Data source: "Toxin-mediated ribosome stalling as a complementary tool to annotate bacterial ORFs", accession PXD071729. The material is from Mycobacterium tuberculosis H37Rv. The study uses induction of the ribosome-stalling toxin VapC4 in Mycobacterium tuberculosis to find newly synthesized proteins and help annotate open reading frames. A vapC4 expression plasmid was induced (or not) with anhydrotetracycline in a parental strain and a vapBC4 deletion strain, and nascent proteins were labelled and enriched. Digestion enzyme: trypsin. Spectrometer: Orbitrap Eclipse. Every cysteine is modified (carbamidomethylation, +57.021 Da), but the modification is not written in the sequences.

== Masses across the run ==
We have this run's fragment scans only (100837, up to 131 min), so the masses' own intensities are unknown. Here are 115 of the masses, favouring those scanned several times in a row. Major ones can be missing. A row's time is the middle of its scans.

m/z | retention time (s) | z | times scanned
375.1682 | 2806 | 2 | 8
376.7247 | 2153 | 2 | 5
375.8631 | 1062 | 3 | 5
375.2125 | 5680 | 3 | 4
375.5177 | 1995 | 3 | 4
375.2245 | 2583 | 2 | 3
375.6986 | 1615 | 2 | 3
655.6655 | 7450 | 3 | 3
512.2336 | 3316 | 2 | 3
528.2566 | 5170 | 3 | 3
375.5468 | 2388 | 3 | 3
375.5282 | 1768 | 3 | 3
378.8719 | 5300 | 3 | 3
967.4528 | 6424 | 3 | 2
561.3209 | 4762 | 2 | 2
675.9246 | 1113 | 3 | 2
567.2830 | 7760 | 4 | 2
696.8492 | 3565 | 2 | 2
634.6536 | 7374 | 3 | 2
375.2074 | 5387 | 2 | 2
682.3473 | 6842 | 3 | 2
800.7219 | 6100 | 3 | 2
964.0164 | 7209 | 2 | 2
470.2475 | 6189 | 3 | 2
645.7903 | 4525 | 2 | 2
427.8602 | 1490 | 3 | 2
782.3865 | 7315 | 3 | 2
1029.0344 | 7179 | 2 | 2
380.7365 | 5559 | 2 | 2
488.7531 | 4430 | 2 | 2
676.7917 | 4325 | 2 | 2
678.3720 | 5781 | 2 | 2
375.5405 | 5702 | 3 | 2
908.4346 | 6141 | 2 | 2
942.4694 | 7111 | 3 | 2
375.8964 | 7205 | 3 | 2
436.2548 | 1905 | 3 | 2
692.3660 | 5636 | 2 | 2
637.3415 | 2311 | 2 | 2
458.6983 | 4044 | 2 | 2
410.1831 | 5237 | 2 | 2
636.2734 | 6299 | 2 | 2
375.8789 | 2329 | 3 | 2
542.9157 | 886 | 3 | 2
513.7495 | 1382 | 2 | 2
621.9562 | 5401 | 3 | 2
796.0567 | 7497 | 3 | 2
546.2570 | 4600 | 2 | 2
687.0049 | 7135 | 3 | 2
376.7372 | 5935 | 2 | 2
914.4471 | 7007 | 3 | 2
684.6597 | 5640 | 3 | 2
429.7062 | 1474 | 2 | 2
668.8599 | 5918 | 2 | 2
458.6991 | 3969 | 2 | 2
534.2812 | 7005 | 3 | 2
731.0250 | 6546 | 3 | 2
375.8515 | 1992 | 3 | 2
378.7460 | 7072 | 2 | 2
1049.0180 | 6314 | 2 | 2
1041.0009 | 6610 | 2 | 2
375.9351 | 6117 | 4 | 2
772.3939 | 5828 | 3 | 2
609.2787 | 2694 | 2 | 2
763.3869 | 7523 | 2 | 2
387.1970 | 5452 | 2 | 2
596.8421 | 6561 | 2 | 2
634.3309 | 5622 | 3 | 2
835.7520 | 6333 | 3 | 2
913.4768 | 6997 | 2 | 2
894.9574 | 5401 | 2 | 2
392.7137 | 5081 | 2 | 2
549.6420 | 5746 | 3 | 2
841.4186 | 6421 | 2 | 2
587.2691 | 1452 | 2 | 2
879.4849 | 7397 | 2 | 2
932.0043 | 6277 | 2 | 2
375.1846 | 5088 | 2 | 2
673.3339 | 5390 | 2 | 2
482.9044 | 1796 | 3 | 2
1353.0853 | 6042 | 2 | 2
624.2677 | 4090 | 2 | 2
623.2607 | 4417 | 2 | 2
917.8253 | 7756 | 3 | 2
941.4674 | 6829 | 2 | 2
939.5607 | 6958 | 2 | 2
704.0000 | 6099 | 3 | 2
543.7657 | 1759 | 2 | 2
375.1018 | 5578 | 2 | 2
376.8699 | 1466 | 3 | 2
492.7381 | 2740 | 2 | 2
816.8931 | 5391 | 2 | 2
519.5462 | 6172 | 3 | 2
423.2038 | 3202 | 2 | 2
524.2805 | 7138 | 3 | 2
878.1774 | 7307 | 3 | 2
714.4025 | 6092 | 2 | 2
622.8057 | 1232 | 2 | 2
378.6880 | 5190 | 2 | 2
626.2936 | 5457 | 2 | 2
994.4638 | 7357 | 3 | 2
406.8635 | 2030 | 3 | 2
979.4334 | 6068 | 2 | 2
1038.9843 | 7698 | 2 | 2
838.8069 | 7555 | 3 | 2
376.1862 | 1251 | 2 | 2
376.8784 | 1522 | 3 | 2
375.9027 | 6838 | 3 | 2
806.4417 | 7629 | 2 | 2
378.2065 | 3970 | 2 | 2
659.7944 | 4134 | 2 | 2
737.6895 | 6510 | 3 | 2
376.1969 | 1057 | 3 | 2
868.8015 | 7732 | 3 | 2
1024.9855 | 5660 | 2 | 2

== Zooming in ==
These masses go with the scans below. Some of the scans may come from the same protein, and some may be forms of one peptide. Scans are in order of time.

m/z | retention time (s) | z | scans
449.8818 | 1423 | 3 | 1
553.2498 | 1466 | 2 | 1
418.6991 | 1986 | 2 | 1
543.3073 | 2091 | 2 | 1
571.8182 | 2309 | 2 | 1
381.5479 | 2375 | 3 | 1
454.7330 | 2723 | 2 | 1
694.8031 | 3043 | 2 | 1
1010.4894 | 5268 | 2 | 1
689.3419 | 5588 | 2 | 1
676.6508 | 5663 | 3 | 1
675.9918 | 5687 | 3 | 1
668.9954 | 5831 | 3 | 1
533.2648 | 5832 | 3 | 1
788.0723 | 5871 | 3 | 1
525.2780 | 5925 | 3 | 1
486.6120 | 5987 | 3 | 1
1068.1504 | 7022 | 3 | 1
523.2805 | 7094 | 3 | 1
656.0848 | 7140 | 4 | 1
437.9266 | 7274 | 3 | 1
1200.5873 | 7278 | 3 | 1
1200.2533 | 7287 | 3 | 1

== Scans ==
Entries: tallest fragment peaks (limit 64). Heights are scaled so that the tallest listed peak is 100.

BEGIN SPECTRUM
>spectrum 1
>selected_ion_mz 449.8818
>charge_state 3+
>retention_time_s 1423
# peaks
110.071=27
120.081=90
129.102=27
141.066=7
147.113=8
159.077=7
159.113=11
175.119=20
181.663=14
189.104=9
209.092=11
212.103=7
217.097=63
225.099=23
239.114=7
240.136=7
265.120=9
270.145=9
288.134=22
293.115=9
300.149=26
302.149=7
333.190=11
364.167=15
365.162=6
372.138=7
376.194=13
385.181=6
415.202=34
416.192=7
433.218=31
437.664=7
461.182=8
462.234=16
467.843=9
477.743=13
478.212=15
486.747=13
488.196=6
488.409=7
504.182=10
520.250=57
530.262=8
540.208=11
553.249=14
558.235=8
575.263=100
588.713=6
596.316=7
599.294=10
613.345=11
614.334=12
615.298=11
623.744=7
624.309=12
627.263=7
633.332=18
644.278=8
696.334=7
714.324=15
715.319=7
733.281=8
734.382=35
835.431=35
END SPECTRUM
Fragment matches: {"175.119": "y1 +R", "333.190": "y3 +TG", "462.234": "y4 +E", "599.294": "y5 +H", "300.149": "y5 2+", "714.324": "y6 +D", "553.249": "y9 2+ +YEV", "110.071": "imm. H"}
Leading candidate: NKYEVDHETGR, probability 0.90

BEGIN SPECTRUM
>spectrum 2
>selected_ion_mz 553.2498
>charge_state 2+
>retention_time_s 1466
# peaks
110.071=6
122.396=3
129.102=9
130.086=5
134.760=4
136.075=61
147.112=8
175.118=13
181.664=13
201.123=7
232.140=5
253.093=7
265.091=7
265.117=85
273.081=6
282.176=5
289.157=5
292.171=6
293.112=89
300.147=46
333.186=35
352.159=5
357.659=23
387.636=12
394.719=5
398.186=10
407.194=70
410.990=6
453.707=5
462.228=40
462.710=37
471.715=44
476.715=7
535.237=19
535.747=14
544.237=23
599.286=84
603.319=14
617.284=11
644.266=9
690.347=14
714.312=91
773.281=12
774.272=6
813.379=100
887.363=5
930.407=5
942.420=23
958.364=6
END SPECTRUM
Against scan 1, the neutral mass is about 242.14 Da lighter. The peaks in common include scan 1's y1, y3, y4, y5, y5 2+ and y6.
Fragment matches: {"175.118": "y1 +R", "232.140": "y2 +G", "333.186": "y3 +T", "462.228": "y4 +E", "599.286": "y5 +H", "300.147": "y5 2+", "714.312": "y6 +D", "357.659": "y6 2+", "813.379": "y7 +V", "407.194": "y7 2+", "942.420": "y8 +E", "471.715": "y8 2+", "293.112": "b2 +YE", "644.266": "b5 +VDH", "398.186": "y7-H2O 2+", "462.710": "y8-H2O 2+", "265.117": "a2", "544.237": "precursor-H2O 2+", "253.093": "internal DH", "352.159": "internal VDH", "110.071": "imm. H", "136.075": "imm. Y"}
Leading candidate: YEVDHETGR, probability 0.99

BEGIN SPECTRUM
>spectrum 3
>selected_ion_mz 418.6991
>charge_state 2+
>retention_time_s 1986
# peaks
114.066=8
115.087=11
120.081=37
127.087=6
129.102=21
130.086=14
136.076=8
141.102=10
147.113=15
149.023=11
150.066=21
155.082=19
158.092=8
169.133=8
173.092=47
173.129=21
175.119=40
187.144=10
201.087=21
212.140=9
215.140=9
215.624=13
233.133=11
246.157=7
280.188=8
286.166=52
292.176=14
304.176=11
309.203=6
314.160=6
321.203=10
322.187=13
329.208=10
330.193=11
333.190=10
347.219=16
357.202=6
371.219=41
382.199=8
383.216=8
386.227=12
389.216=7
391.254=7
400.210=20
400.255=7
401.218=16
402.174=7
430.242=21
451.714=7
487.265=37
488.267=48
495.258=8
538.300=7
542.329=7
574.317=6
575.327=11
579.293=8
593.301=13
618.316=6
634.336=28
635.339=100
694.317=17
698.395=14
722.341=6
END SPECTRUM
Fragment matches: {"175.119": "y1 +R", "389.216": "y3 +VD", "579.293": "y4 +W[Trp->Kynurenin]", "694.317": "y5 +D", "158.092": "y1-NH3", "115.087": "a2"}
Leading candidate: AADW[Trp->Kynurenin]VDR, probability 0.40

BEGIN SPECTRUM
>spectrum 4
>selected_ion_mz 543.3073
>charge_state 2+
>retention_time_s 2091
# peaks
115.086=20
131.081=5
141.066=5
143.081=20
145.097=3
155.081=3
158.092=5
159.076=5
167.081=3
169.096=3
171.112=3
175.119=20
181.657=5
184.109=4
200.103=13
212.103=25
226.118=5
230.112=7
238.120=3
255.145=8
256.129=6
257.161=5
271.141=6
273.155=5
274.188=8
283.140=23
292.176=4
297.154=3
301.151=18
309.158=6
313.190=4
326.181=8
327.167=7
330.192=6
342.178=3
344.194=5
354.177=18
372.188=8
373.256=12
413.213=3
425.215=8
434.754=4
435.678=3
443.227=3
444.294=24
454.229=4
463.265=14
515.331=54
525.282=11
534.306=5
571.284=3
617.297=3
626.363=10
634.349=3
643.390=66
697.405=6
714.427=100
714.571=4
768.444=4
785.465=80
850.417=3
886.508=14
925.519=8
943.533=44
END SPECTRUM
Fragment matches: {"175.119": "y1 +R", "274.188": "y2 +V", "373.256": "y3 +V", "444.294": "y4 +A", "515.331": "y5 +A", "643.390": "y6 +Q", "714.427": "y7 +A", "785.465": "y8 +A", "886.508": "y9 +T", "943.533": "y10 +G", "143.081": "b2 +AA", "200.103": "b3 +G", "301.151": "b4 +T", "372.188": "b5 +A", "443.227": "b6 +A", "571.284": "b7 +Q", "158.092": "y1-NH3", "257.161": "y2-NH3", "626.363": "y6-NH3", "697.405": "y7-NH3", "768.444": "y8-NH3", "434.754": "y9-H2O 2+", "925.519": "y10-H2O", "463.265": "y10-H2O 2+", "283.140": "b4-H2O", "354.177": "b5-H2O", "425.215": "b6-H2O", "115.086": "a2", "273.155": "a4", "344.194": "a5", "534.306": "precursor-H2O 2+", "131.081": "internal GT-CO", "141.066": "internal GT-H2O", "159.076": "internal GT", "171.112": "internal AV", "212.103": "internal AGT-H2O", "230.112": "internal AGT", "271.141": "internal AAQ", "342.178": "internal AAQA"}
Leading candidate: AAGTAAQAAVVR, probability 0.99

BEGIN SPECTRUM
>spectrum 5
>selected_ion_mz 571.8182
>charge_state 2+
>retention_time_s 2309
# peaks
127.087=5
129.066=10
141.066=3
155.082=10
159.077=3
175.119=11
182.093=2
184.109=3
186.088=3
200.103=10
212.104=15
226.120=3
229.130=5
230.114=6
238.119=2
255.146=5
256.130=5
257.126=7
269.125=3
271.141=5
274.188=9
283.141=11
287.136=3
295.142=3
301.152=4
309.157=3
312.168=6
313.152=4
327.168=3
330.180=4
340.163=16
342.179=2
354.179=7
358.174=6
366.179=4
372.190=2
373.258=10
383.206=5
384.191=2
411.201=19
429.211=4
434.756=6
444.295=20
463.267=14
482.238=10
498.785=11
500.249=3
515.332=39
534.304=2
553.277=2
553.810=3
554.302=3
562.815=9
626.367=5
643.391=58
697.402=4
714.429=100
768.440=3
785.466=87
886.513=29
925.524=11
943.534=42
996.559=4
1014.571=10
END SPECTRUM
Against scan 4, this peptide measures about 57.02 Da heavier. The peaks in common include scan 4's y3, y4, y5, y6, y7, y8, y9 and y10. Moved by the same mass: that scan's b2 to 200.103 (b3 here), b3 to 257.126 (b4 here), b4 to 358.174 (b5 here), b5 to 429.211 (b6 here), b6 to 500.249 (b7 here).
Fragment matches: {"175.119": "y1 +R", "274.188": "y2 +V", "373.258": "y3 +V", "444.295": "y4 +A", "515.332": "y5 +A", "643.391": "y6 +Q", "714.429": "y7 +A", "785.466": "y8 +A", "886.513": "y9 +T", "943.534": "y10 +G", "1014.571": "y11 +A", "129.066": "b2 +GA", "200.103": "b3 +A", "257.126": "b4 +G", "358.174": "b5 +T", "429.211": "b6 +A", "500.249": "b7 +A", "626.367": "y6-NH3", "697.402": "y7-NH3", "768.440": "y8-NH3", "434.756": "y9-H2O 2+", "925.524": "y10-H2O", "463.267": "y10-H2O 2+", "996.559": "y11-H2O", "498.785": "y11-H2O 2+", "534.304": "y12-H2O 2+", "182.093": "b3-H2O", "340.163": "b5-H2O", "411.201": "b6-H2O", "482.238": "b7-H2O", "229.130": "a4", "330.180": "a5", "562.815": "precursor-H2O 2+", "141.066": "internal GT-H2O", "159.077": "internal GT", "212.104": "internal AGT-H2O", "230.114": "internal AGT", "271.141": "internal AAQ", "301.152": "internal AAGT", "342.179": "internal AAQA", "372.190": "internal TAAQ"}
Leading candidate: GAAGTAAQAAVVR, probability 0.99

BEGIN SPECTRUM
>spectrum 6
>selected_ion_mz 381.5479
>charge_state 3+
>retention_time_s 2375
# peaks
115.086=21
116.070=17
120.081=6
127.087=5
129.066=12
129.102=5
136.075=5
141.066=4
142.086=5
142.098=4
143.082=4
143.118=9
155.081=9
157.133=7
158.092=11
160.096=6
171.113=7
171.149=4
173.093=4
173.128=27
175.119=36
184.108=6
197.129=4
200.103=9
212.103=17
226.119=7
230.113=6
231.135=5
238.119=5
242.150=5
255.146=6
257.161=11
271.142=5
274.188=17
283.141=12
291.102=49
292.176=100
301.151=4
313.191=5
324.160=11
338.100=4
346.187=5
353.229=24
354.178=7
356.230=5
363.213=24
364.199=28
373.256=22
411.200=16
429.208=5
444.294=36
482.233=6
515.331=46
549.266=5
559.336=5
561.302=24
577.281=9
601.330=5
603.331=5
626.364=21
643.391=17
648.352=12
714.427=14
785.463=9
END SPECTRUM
Same neutral mass as scan 5, at another charge. The peaks in common include that scan's y1, y2, y3, y4, y5, y6, y7 and y8.
Fragment matches: {"175.119": "y1 +R", "274.188": "y2 +V", "373.256": "y3 +V", "444.294": "y4 +A", "515.331": "y5 +A", "643.391": "y6 +Q", "714.427": "y7 +A", "785.463": "y8 +A", "129.066": "b2 +GA", "200.103": "b3 +A", "429.208": "b6 +GTA", "158.092": "y1-NH3", "257.161": "y2-NH3", "356.230": "y3-NH3", "626.364": "y6-NH3", "411.200": "b6-H2O", "482.233": "b7-H2O", "212.103": "internal AGT-H2O", "230.113": "internal AGT", "242.150": "internal AAV", "271.142": "internal AAQ", "301.151": "internal AAGT"}
Leading candidate: GAAGTAAQAAVVR, probability 0.99

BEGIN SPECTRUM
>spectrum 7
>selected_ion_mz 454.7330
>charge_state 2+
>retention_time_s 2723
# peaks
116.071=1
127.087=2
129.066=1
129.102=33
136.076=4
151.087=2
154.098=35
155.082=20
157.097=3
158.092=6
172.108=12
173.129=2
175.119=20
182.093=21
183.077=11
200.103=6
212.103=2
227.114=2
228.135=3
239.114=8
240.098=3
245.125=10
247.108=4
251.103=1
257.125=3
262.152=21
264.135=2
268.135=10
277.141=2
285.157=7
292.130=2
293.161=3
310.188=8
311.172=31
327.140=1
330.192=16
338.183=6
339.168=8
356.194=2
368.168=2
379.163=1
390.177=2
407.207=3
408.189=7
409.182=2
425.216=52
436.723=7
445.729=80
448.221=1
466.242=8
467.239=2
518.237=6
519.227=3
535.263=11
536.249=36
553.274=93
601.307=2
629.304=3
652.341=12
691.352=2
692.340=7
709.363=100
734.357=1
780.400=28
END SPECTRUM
Fragment matches: {"175.119": "y1 +R", "262.152": "y2 +S", "425.216": "y3 +Y", "553.274": "y4 +Q", "277.141": "y4 2+", "652.341": "y5 +V", "709.363": "y6 +G", "780.400": "y7 +A", "200.103": "b2 +QA", "257.125": "b3 +G", "356.194": "b4 +V", "158.092": "y1-NH3", "245.125": "y2-NH3", "407.207": "y3-H2O", "408.189": "y3-NH3", "535.263": "y4-H2O", "536.249": "y4-NH3", "268.135": "y4-H2O 2+", "691.352": "y6-H2O", "692.340": "y6-NH3", "182.093": "b2-H2O", "183.077": "b2-NH3", "239.114": "b3-H2O", "240.098": "b3-NH3", "338.183": "b4-H2O", "339.168": "b4-NH3", "466.242": "b5-H2O", "629.304": "b6-H2O", "172.108": "a2", "445.729": "precursor-H2O 2+", "129.066": "internal AG", "129.102": "internal GV-CO", "157.097": "internal GV", "228.135": "internal VQ", "251.103": "internal YS", "264.135": "internal QY-CO", "285.157": "internal GVQ", "292.130": "internal QY", "379.163": "internal QYS", "448.221": "internal GVQY", "136.076": "imm. Y"}
Leading candidate: QAGVQYSR, probability 0.99

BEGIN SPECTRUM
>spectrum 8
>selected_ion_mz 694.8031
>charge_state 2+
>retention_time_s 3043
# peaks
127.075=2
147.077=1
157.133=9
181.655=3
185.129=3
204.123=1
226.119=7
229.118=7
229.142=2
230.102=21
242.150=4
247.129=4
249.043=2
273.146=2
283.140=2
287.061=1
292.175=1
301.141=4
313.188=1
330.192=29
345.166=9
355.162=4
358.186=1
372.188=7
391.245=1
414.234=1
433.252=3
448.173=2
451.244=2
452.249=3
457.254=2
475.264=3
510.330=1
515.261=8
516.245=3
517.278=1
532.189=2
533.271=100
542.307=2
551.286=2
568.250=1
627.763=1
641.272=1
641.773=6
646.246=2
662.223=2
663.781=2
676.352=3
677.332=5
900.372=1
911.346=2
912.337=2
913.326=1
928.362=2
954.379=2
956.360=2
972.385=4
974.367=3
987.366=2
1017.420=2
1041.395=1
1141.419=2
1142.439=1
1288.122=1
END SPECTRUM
Fragment matches: none
Leading candidate: no peptide assigned

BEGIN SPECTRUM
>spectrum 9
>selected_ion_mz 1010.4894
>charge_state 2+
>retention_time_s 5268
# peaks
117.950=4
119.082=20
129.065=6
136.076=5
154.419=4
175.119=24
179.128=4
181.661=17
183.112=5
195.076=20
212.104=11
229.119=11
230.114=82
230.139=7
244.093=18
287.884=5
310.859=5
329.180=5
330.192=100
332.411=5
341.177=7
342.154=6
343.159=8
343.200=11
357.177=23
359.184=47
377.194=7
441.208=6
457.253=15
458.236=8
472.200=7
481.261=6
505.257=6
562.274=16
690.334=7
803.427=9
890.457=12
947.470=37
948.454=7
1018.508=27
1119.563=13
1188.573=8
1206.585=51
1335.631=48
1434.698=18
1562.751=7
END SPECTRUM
Fragment matches: {"175.119": "y1 +R", "377.194": "y2 +W[Oxidation]", "505.257": "y3 +Q", "562.274": "y4 +G", "690.334": "y5 +Q", "803.427": "y6 +L", "890.457": "y7 +S", "947.470": "y8 +G", "1018.508": "y9 +A", "1119.563": "y10 +T", "1206.585": "y11 +S", "1335.631": "y12 +E", "1434.698": "y13 +V", "1562.751": "y14 +Q", "230.114": "b2 +TQ", "343.200": "b3 +I", "359.184": "y2-H2O", "1188.573": "y11-H2O", "212.104": "b2-H2O", "129.065": "internal AG", "229.119": "internal ID", "244.093": "internal DQ", "329.180": "internal SLQ", "343.159": "internal DQV", "357.177": "internal QID"}
Leading candidate: TQIDQVESTAGSLQGQW[Oxidation]R, probability 0.90

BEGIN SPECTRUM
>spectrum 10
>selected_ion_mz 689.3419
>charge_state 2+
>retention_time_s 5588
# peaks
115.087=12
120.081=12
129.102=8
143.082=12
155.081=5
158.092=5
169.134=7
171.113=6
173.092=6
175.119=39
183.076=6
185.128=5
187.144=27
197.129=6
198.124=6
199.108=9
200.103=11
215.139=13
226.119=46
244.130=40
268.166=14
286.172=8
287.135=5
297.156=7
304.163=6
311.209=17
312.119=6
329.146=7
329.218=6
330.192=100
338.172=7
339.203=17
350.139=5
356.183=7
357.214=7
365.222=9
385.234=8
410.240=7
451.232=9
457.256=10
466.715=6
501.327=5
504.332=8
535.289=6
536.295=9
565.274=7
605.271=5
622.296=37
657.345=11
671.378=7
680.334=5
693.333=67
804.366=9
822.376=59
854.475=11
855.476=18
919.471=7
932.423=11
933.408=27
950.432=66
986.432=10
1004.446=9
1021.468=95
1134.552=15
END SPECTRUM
Fragment matches: {"175.119": "y1 +R", "304.163": "y2 +E", "451.232": "y3 +F", "565.274": "y4 +N", "622.296": "y5 +G", "693.333": "y6 +A", "822.376": "y7 +E", "950.432": "y8 +Q", "1021.468": "y9 +A", "1134.552": "y10 +L", "143.082": "b2 +AA", "244.130": "b3 +T", "357.214": "b4 +L", "158.092": "y1-NH3", "287.135": "y2-NH3", "605.271": "y5-NH3", "804.366": "y7-H2O", "932.423": "y8-H2O", "933.408": "y8-NH3", "466.715": "y8-H2O 2+", "1004.446": "y9-NH3", "226.119": "b3-H2O", "339.203": "b4-H2O", "410.240": "b5-H2O", "115.087": "a2", "329.218": "a4", "680.334": "precursor-H2O 2+", "155.081": "internal AT-H2O", "173.092": "internal AT", "185.128": "internal LA", "187.144": "internal TL-CO", "197.129": "internal TL-H2O", "200.103": "internal AQ", "215.139": "internal TL", "329.146": "internal AQE", "120.081": "imm. F"}
Leading candidate: AATLAQEAGNFER, probability 0.99

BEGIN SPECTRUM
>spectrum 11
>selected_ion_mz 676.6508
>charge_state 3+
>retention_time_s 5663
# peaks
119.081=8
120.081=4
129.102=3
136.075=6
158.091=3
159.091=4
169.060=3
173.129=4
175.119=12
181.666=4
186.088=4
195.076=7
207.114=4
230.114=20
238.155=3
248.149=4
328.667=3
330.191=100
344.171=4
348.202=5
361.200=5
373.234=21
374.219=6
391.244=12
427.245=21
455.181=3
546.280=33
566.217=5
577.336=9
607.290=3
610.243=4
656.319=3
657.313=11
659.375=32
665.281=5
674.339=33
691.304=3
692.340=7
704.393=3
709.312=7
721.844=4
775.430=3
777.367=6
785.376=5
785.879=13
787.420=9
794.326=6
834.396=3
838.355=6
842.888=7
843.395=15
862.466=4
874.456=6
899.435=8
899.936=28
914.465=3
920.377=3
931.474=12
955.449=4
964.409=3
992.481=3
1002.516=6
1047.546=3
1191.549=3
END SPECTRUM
Fragment matches: {"175.119": "y1 +R", "361.200": "y2 +W", "546.280": "y4 +GQ", "674.339": "y5 +Q", "787.420": "y6 +L", "874.456": "y7 +S", "931.474": "y8 +G", "1002.516": "y9 +A", "230.114": "b2 +TQ", "610.243": "b5 +ID[Cation:Al]Q", "709.312": "b6 +V", "838.355": "b7 +E", "158.091": "y1-NH3", "344.171": "y2-NH3", "657.313": "y5-NH3", "691.304": "b6-H2O", "159.091": "imm. W"}
Leading candidate: TQIDQVESTAGSLQGQWR + an aluminium ion in place of three protons (+23.958 Da) (site open), probability 0.90

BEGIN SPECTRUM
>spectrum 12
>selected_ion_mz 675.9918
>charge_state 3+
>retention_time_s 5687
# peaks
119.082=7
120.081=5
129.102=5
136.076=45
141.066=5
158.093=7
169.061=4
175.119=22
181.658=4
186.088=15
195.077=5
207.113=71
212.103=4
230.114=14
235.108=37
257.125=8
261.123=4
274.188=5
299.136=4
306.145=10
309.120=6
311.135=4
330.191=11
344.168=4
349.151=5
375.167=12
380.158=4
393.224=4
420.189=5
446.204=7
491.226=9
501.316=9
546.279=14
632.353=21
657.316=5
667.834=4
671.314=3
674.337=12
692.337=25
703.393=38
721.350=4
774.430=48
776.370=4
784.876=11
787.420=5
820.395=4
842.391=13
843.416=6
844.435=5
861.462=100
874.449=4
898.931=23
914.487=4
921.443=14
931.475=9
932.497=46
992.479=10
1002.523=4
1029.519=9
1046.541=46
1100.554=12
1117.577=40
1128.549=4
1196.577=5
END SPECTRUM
Relative to scan 11, this peptide measures about 1.98 Da lighter. The peaks in common include scan 11's b2, y1, y4, y5, y6, y7 and y8.
Fragment matches: {"175.119": "y1 +R", "546.279": "y4 +GQW", "674.337": "y5 +Q", "787.420": "y6 +L", "874.449": "y7 +S", "931.475": "y8 +G", "671.314": "y12 2+", "784.876": "y14 2+ +QV", "842.391": "y15 2+ +D", "898.931": "y16 2+ +I", "230.114": "b2 +TQ", "158.093": "y1-NH3", "344.168": "y2-NH3", "657.316": "y5-NH3", "776.370": "y14-NH3 2+", "212.103": "b2-H2O"}
Leading candidate: TQIDQVESTAGSLQGQWR and a sodium ion in place of a proton (+21.982 Da), position not fixed by the fragments, probability 0.90

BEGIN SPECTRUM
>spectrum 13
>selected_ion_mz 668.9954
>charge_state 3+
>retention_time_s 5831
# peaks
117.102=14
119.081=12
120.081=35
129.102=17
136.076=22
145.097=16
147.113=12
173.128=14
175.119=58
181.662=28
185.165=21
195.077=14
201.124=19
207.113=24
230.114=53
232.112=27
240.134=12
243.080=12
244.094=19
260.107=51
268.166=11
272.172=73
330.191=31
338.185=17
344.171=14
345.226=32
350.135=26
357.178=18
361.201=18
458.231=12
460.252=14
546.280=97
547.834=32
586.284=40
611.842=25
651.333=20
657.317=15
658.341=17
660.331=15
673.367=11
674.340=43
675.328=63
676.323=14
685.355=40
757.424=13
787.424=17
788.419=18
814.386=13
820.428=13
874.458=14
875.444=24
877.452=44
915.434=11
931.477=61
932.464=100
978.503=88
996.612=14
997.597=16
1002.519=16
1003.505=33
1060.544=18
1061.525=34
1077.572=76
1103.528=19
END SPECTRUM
Fragment matches: {"175.119": "y1 +R", "361.201": "y2 +W", "546.280": "y4 +GQ", "674.340": "y5 +Q", "787.424": "y6 +L", "874.458": "y7 +S", "931.477": "y8 +G", "1002.519": "y9 +A", "660.331": "y12 2+ +EST", "230.114": "b2 +TQ", "458.231": "b4 +ID", "586.284": "b5 +Q", "685.355": "b6 +V", "814.386": "b7 +E", "344.171": "y2-NH3", "657.317": "y5-NH3", "357.178": "internal QID"}
Leading candidate: TQIDQVESTAGSLQGQWR selected as M+1, probability 0.60 / TQIDQVESTAGSLQ[Deamidated]GQWR, probability 0.20
A deamidated peptide is hard to tell from a heavier isotope of the unmodified one.

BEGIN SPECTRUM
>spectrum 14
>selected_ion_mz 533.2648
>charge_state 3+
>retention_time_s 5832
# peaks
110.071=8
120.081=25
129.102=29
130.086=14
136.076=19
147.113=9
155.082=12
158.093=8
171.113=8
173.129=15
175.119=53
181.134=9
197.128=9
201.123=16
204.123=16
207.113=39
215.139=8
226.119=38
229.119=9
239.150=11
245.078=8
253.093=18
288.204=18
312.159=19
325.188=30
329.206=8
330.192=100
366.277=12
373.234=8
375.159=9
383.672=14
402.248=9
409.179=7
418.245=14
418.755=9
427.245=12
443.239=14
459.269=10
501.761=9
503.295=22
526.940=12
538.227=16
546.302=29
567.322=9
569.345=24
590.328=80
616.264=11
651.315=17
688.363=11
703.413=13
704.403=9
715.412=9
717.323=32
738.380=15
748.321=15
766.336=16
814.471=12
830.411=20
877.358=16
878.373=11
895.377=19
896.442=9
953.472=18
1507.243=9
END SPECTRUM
Fragment matches: {"175.119": "y1 +R", "288.204": "y2 +I", "402.248": "y3 +N", "503.295": "y4 +T", "590.328": "y5 +S", "703.413": "y6 +I", "538.227": "b4", "651.315": "b5 +L", "766.336": "b6 +D", "383.672": "b6 2+", "895.377": "b7 +E", "158.093": "y1-NH3", "239.150": "b2-H2O", "120.081": "b2-H2O 2+", "748.321": "b6-H2O", "375.159": "b6-NH3 2+", "877.358": "b7-H2O"}
Leading candidate: QKQELDEISTNIR with an aluminium ion in place of three protons (+23.958 Da); the site is not settled, probability 0.90

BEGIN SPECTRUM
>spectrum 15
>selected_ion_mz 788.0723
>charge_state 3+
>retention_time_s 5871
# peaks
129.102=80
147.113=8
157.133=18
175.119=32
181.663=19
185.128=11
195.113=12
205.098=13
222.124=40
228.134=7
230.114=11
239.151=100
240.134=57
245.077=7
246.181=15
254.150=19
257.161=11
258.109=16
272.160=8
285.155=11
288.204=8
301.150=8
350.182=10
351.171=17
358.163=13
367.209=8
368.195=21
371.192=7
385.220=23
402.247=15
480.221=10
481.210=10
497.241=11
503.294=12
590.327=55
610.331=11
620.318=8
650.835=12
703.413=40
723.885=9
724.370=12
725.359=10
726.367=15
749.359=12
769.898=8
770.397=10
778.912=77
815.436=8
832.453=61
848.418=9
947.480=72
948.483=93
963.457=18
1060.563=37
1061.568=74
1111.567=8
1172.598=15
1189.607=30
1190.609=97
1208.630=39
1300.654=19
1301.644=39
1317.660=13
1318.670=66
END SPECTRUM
Against scan 14, the neutral mass is about 764.42 Da heavier. Recurring here: scan 14's y1, y2, y3, y4, y5 and y6.
Fragment matches: {"175.119": "y1 +R", "288.204": "y2 +I", "402.247": "y3 +N", "503.294": "y4 +T", "590.327": "y5 +S", "703.413": "y6 +I", "832.453": "y7 +E", "947.480": "y8 +D", "1060.563": "y9 +L", "1189.607": "y10 +E", "1317.660": "y11 +Q", "385.220": "y3-NH3", "358.163": "internal ELD", "371.192": "internal QEL"}
Leading candidate: FQEAANKQKQELDEISTNIR, probability 0.99

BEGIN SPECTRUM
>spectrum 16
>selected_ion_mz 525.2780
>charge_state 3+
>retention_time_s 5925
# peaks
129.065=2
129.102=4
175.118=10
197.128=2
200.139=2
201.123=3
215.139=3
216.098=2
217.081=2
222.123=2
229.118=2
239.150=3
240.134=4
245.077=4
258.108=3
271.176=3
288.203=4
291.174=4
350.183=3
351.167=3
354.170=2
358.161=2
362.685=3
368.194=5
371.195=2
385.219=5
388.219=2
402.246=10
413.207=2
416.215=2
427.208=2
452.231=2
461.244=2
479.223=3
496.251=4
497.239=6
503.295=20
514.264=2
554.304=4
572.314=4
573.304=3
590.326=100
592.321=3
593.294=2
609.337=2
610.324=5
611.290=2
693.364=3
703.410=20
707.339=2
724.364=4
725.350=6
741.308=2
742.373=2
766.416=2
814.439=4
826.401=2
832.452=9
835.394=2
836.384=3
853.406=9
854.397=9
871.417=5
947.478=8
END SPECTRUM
Relative to scan 14, the neutral mass is about 23.96 Da lighter. The peaks in common include scan 14's y1, y2, y3, y4, y5 and y6. Shifted by that mass: that scan's b4 to 514.264, b6 to 742.373, b7 to 871.417.
Fragment matches: {"175.118": "y1 +R", "288.203": "y2 +I", "402.246": "y3 +N", "503.295": "y4 +T", "590.326": "y5 +S", "703.410": "y6 +I", "832.452": "y7 +E", "947.478": "y8 +D", "385.219": "b3 +QKQ", "514.264": "b4 +E", "742.373": "b6 +LD", "871.417": "b7 +E", "271.176": "y2-NH3", "572.314": "y5-H2O", "573.304": "y5-NH3", "814.439": "y7-H2O", "239.150": "b2-H2O", "240.134": "b2-NH3", "368.194": "b3-NH3", "496.251": "b4-H2O", "497.239": "b4-NH3", "609.337": "b5-H2O", "610.324": "b5-NH3", "724.364": "b6-H2O", "725.350": "b6-NH3", "362.685": "b6-H2O 2+", "853.406": "b7-H2O", "854.397": "b7-NH3", "427.208": "b7-H2O 2+", "201.123": "internal IS", "216.098": "internal TN", "217.081": "internal DE-CO", "229.118": "internal LD", "245.077": "internal DE", "258.108": "internal QE", "358.161": "internal ELD", "371.195": "internal QEL", "416.215": "internal ISTN"}
Leading candidate: QKQELDEISTNIR, probability 0.99

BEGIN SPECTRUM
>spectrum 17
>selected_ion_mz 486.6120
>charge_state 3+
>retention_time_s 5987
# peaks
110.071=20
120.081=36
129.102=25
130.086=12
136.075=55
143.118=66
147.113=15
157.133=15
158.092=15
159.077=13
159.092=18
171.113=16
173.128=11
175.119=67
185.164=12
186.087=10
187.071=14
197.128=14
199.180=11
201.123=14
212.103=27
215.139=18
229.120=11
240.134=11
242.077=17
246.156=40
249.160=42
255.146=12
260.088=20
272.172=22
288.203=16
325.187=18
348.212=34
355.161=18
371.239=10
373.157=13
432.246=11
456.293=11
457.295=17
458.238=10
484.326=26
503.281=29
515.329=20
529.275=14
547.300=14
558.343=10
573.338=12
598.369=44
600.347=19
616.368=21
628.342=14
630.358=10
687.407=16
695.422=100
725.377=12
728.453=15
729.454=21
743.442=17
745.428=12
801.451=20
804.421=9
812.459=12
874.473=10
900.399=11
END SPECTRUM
Fragment matches: {"175.119": "y1 +R", "246.156": "y2 +A", "458.238": "y4 +PD", "529.275": "y5 +A", "628.342": "y6 +V", "812.459": "y8 +AI", "171.113": "b2 +AV", "158.092": "y1-NH3", "143.118": "a2", "355.161": "internal APDA", "547.300": "internal PIHQA", "110.071": "imm. H"}
Leading candidate: AVPIHQAIVAPDAR, probability 0.99

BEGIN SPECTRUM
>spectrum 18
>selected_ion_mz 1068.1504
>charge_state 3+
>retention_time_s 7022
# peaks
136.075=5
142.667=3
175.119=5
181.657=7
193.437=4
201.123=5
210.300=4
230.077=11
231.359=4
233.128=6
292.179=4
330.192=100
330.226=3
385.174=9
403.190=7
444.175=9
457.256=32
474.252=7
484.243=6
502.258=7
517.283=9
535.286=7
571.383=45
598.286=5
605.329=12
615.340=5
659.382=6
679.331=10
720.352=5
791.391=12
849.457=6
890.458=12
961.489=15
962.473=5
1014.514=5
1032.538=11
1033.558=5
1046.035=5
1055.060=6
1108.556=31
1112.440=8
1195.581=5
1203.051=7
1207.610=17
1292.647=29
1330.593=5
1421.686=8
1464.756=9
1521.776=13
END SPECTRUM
Fragment matches: {"175.119": "y1 +R", "605.329": "y5", "720.352": "y6 +D", "791.391": "y7 +A", "890.458": "y8 +V", "961.489": "y9 +A", "1032.538": "y10 +A", "1195.581": "y11 +Y", "1292.647": "y12 +P", "1421.686": "y13 +E", "1330.593": "y25 2+", "230.077": "b2 +DN", "444.175": "b4 +VD", "1014.514": "y10-H2O", "136.075": "imm. Y"}
Leading candidate: DNVDVAGQPSMHGTDAWEPYAAVADSEITR, probability 0.90
Another precursor seems to contribute: VDSSLLGGTVVGSDYDPLLTK (2+, m/z 1068.56): y5 571.383, y10 1108.556, y14 1464.756, y15 1521.776

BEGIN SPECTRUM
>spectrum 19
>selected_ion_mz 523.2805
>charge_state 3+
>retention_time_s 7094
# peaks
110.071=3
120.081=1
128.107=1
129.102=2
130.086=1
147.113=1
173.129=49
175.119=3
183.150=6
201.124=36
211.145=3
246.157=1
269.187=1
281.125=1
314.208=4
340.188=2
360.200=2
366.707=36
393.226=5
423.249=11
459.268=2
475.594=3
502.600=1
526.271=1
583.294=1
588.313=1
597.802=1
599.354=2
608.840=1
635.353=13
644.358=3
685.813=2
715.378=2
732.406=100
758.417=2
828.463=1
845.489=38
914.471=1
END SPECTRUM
Fragment matches: {"147.113": "y1 +K", "608.840": "y10 2+", "644.358": "y11 2+ +A", "475.594": "y12 3+ +H", "281.125": "b2 +[Acetyl]-TH", "597.802": "b10 2+", "129.102": "y1-H2O", "130.086": "y1-NH3", "635.353": "y11-H2O 2+", "110.071": "imm. H", "120.081": "imm. F"}
Leading candidate: [Acetyl]-THAIRPVDFDNLK, probability 0.90
Another precursor seems to contribute: TVLPLEFAR (2+, m/z 523.31): y1 175.119, b2 201.124, y2 246.157, b3 314.208, y3 393.226, y6 732.406, y7 845.489

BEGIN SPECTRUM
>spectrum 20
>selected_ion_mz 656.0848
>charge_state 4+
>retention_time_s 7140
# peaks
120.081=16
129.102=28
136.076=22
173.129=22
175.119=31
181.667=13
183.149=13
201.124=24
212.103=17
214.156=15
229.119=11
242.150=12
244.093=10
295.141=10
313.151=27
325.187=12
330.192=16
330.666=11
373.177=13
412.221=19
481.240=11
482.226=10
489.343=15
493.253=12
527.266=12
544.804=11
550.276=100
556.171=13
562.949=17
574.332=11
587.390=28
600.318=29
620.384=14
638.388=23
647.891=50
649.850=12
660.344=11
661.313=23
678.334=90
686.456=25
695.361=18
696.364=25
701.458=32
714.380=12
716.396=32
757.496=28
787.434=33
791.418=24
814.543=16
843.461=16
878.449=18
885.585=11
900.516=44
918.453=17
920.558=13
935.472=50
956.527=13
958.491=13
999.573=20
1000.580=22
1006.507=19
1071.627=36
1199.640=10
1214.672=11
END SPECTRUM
Fragment matches: {"175.119": "y1 +R", "493.253": "y3 +QW[Trp->Kynurenin]", "550.276": "y4 +G", "678.334": "y5 +Q", "791.418": "y6 +L", "878.449": "y7 +S", "935.472": "y8 +G", "1006.507": "y9 +A", "201.124": "b2 +IS", "373.177": "b4 +GD", "843.461": "b8", "1199.640": "b11 +IDQ", "600.318": "b11 2+", "649.850": "b12 2+ +V", "714.380": "b13 2+ +E", "661.313": "y5-NH3", "918.453": "y8-NH3", "173.129": "a2"}
Leading candidate: ISGDLKTQIDQVESTAGSLQGQW[Trp->Kynurenin]R, probability 0.85

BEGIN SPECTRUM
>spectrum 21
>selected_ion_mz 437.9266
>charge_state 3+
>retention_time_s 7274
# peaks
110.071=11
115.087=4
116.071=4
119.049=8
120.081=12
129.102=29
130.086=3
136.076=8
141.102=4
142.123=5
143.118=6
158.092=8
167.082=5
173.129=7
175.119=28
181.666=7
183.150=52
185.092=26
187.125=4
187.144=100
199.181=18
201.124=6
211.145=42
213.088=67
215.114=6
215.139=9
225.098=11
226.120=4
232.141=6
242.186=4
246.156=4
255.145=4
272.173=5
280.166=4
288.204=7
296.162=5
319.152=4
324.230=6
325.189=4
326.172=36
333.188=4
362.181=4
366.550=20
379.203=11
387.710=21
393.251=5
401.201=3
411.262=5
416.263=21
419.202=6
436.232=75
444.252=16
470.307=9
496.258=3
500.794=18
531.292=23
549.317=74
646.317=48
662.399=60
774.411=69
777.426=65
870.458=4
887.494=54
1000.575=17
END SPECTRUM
Fragment matches: {"175.119": "y1 +R", "288.204": "y2 +L", "416.263": "y3 +Q", "531.292": "y4 +D", "646.317": "y5 +D", "774.411": "y6 +K", "387.710": "y6 2+", "887.494": "y7 +I", "444.252": "y7 2+", "1000.575": "y8 +L", "500.794": "y8 2+", "549.317": "y9 2+ +P", "366.550": "y9 3+", "215.139": "b2 +TL", "158.092": "y1-NH3", "187.144": "a2", "183.150": "internal LP-CO", "211.145": "internal LP", "242.186": "internal IK", "324.230": "internal LPL"}
Leading candidate: TLPLIKDDQLR, probability 0.99

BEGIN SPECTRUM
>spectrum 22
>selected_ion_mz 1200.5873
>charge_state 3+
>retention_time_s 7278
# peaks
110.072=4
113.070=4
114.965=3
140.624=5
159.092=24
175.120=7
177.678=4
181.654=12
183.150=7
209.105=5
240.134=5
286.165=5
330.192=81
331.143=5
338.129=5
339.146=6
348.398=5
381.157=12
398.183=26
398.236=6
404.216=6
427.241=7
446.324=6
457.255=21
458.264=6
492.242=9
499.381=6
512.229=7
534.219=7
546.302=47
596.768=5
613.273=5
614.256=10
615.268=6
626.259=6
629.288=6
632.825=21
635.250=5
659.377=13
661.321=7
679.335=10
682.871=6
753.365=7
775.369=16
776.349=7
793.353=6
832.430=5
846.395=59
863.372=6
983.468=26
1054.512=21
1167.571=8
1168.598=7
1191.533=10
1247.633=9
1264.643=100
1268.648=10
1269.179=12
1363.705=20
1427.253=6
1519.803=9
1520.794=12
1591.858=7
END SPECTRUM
Fragment matches: {"175.120": "y1 +R", "546.302": "y6", "661.321": "y7 +D", "775.369": "y8 +N", "846.395": "y9 +A", "983.468": "y10 +H", "492.242": "y10 2+", "1054.512": "y11 +A", "1167.571": "y12 +I", "1264.643": "y13 +P", "632.825": "y13 2+", "1363.705": "y14 +V", "1519.803": "y16 +GV", "398.183": "b3 +NPW", "512.229": "b4 +N", "613.273": "b5 +T", "1247.633": "y13-NH3", "381.157": "b3-NH3", "209.105": "internal AH", "614.256": "internal PWNTD", "110.072": "imm. H", "159.092": "imm. W", "1520.794": "y16 13C"}
Leading candidate: NPWNTDYTAGASSSGSGALVAAGVVPIAHANDGGGSIR selected as M+2, probability 0.90

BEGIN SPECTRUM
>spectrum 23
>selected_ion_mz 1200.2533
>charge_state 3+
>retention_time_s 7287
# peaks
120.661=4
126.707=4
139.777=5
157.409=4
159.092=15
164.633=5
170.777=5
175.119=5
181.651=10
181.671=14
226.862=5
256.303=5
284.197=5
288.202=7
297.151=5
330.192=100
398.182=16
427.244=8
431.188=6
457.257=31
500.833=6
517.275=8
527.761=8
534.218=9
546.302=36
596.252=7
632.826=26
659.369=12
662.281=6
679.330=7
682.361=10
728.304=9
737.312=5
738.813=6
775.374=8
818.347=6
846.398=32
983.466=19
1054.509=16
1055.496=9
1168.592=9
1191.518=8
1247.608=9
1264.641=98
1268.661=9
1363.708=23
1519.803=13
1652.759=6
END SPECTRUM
Fragment matches: {"175.119": "y1 +R", "288.202": "y2 +I", "546.302": "y6", "775.374": "y8 +ND", "846.398": "y9 +A", "983.466": "y10 +H", "1054.509": "y11 +A", "527.761": "y11 2+", "1264.641": "y13 +PI", "632.826": "y13 2+", "1363.708": "y14 +V", "682.361": "y14 2+", "1519.803": "y16 +GV", "398.182": "b3 +NPW", "728.304": "b6 +NTD", "1191.518": "b11", "1247.608": "y13-NH3", "596.252": "b5-NH3", "284.197": "internal ALV", "159.092": "imm. W"}
Leading candidate: NPWNTDYTAGASSSGSGALVAAGVVPIAHANDGGGSIR selected as M+1, probability 0.90

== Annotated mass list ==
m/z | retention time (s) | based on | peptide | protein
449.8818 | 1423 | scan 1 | NKYEVDHETGR | ppa
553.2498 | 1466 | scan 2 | YEVDHETGR | ppa
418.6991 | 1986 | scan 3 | AADW[Trp->Kynurenin]VDR (only a guess) | ppa, if the peptide is right
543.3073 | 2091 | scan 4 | AAGTAAQAAVVR | esxB
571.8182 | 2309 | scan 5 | GAAGTAAQAAVVR | esxB
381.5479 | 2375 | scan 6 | GAAGTAAQAAVVR | esxB
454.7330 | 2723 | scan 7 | QAGVQYSR | esxB
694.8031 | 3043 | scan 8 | unknown | -
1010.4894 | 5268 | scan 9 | TQIDQVESTAGSLQGQW[Oxidation]R | esxB
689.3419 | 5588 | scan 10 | AATLAQEAGNFER | esxB
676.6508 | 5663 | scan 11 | TQIDQVESTAGSLQGQWR with an aluminium ion in place of three protons (+23.958 Da); the site is not settled | esxB
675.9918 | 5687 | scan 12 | TQIDQVESTAGSLQGQWR + a sodium ion in place of a proton (+21.982 Da) (site open) | esxB
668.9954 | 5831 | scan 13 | TQIDQVESTAGSLQGQWR selected as M+1 (uncertain) | esxB, if the peptide is right
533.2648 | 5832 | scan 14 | QKQELDEISTNIR, carrying an aluminium ion in place of three protons (+23.958 Da) at an undetermined site | esxB
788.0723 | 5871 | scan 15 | FQEAANKQKQELDEISTNIR | esxB
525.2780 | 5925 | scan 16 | QKQELDEISTNIR | esxB
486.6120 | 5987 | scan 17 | AVPIHQAIVAPDAR | Rv0786c
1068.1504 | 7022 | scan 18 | DNVDVAGQPSMHGTDAWEPYAAVADSEITR | amiC
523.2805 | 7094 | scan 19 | [Acetyl]-THAIRPVDFDNLK | echA4
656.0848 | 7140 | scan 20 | ISGDLKTQIDQVESTAGSLQGQW[Trp->Kynurenin]R | esxB
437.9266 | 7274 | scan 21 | TLPLIKDDQLR | Metal-dependent hydrolase (O33319)
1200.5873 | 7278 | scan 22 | NPWNTDYTAGASSSGSGALVAAGVVPIAHANDGGGSIR selected as M+2 | amiC
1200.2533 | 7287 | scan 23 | NPWNTDYTAGASSSGSGALVAAGVVPIAHANDGGGSIR selected as M+1 | amiC

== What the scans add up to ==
- Scans 1 and 2: 2 peptides of Inorganic pyrophosphatase (ppa, P9WI55). These scans cover residues 15-25 of its 162 residues. Scan 3 may belong here too.
- Scans 4, 5, 6, 7, 9, 10, 11, 12, 14, 15, 16 and 20: 8 peptides of ESAT-6-like protein EsxB (esxB, P9WNK5). These scans cover residues 8-85 of its 100 residues. Scan 13 may belong here too.
- Scans 18, 22 and 23: 2 peptides of Putative amidase AmiC (amiC, P9WQ95). These scans cover residues 83-112 and 146-183 of its 473 residues.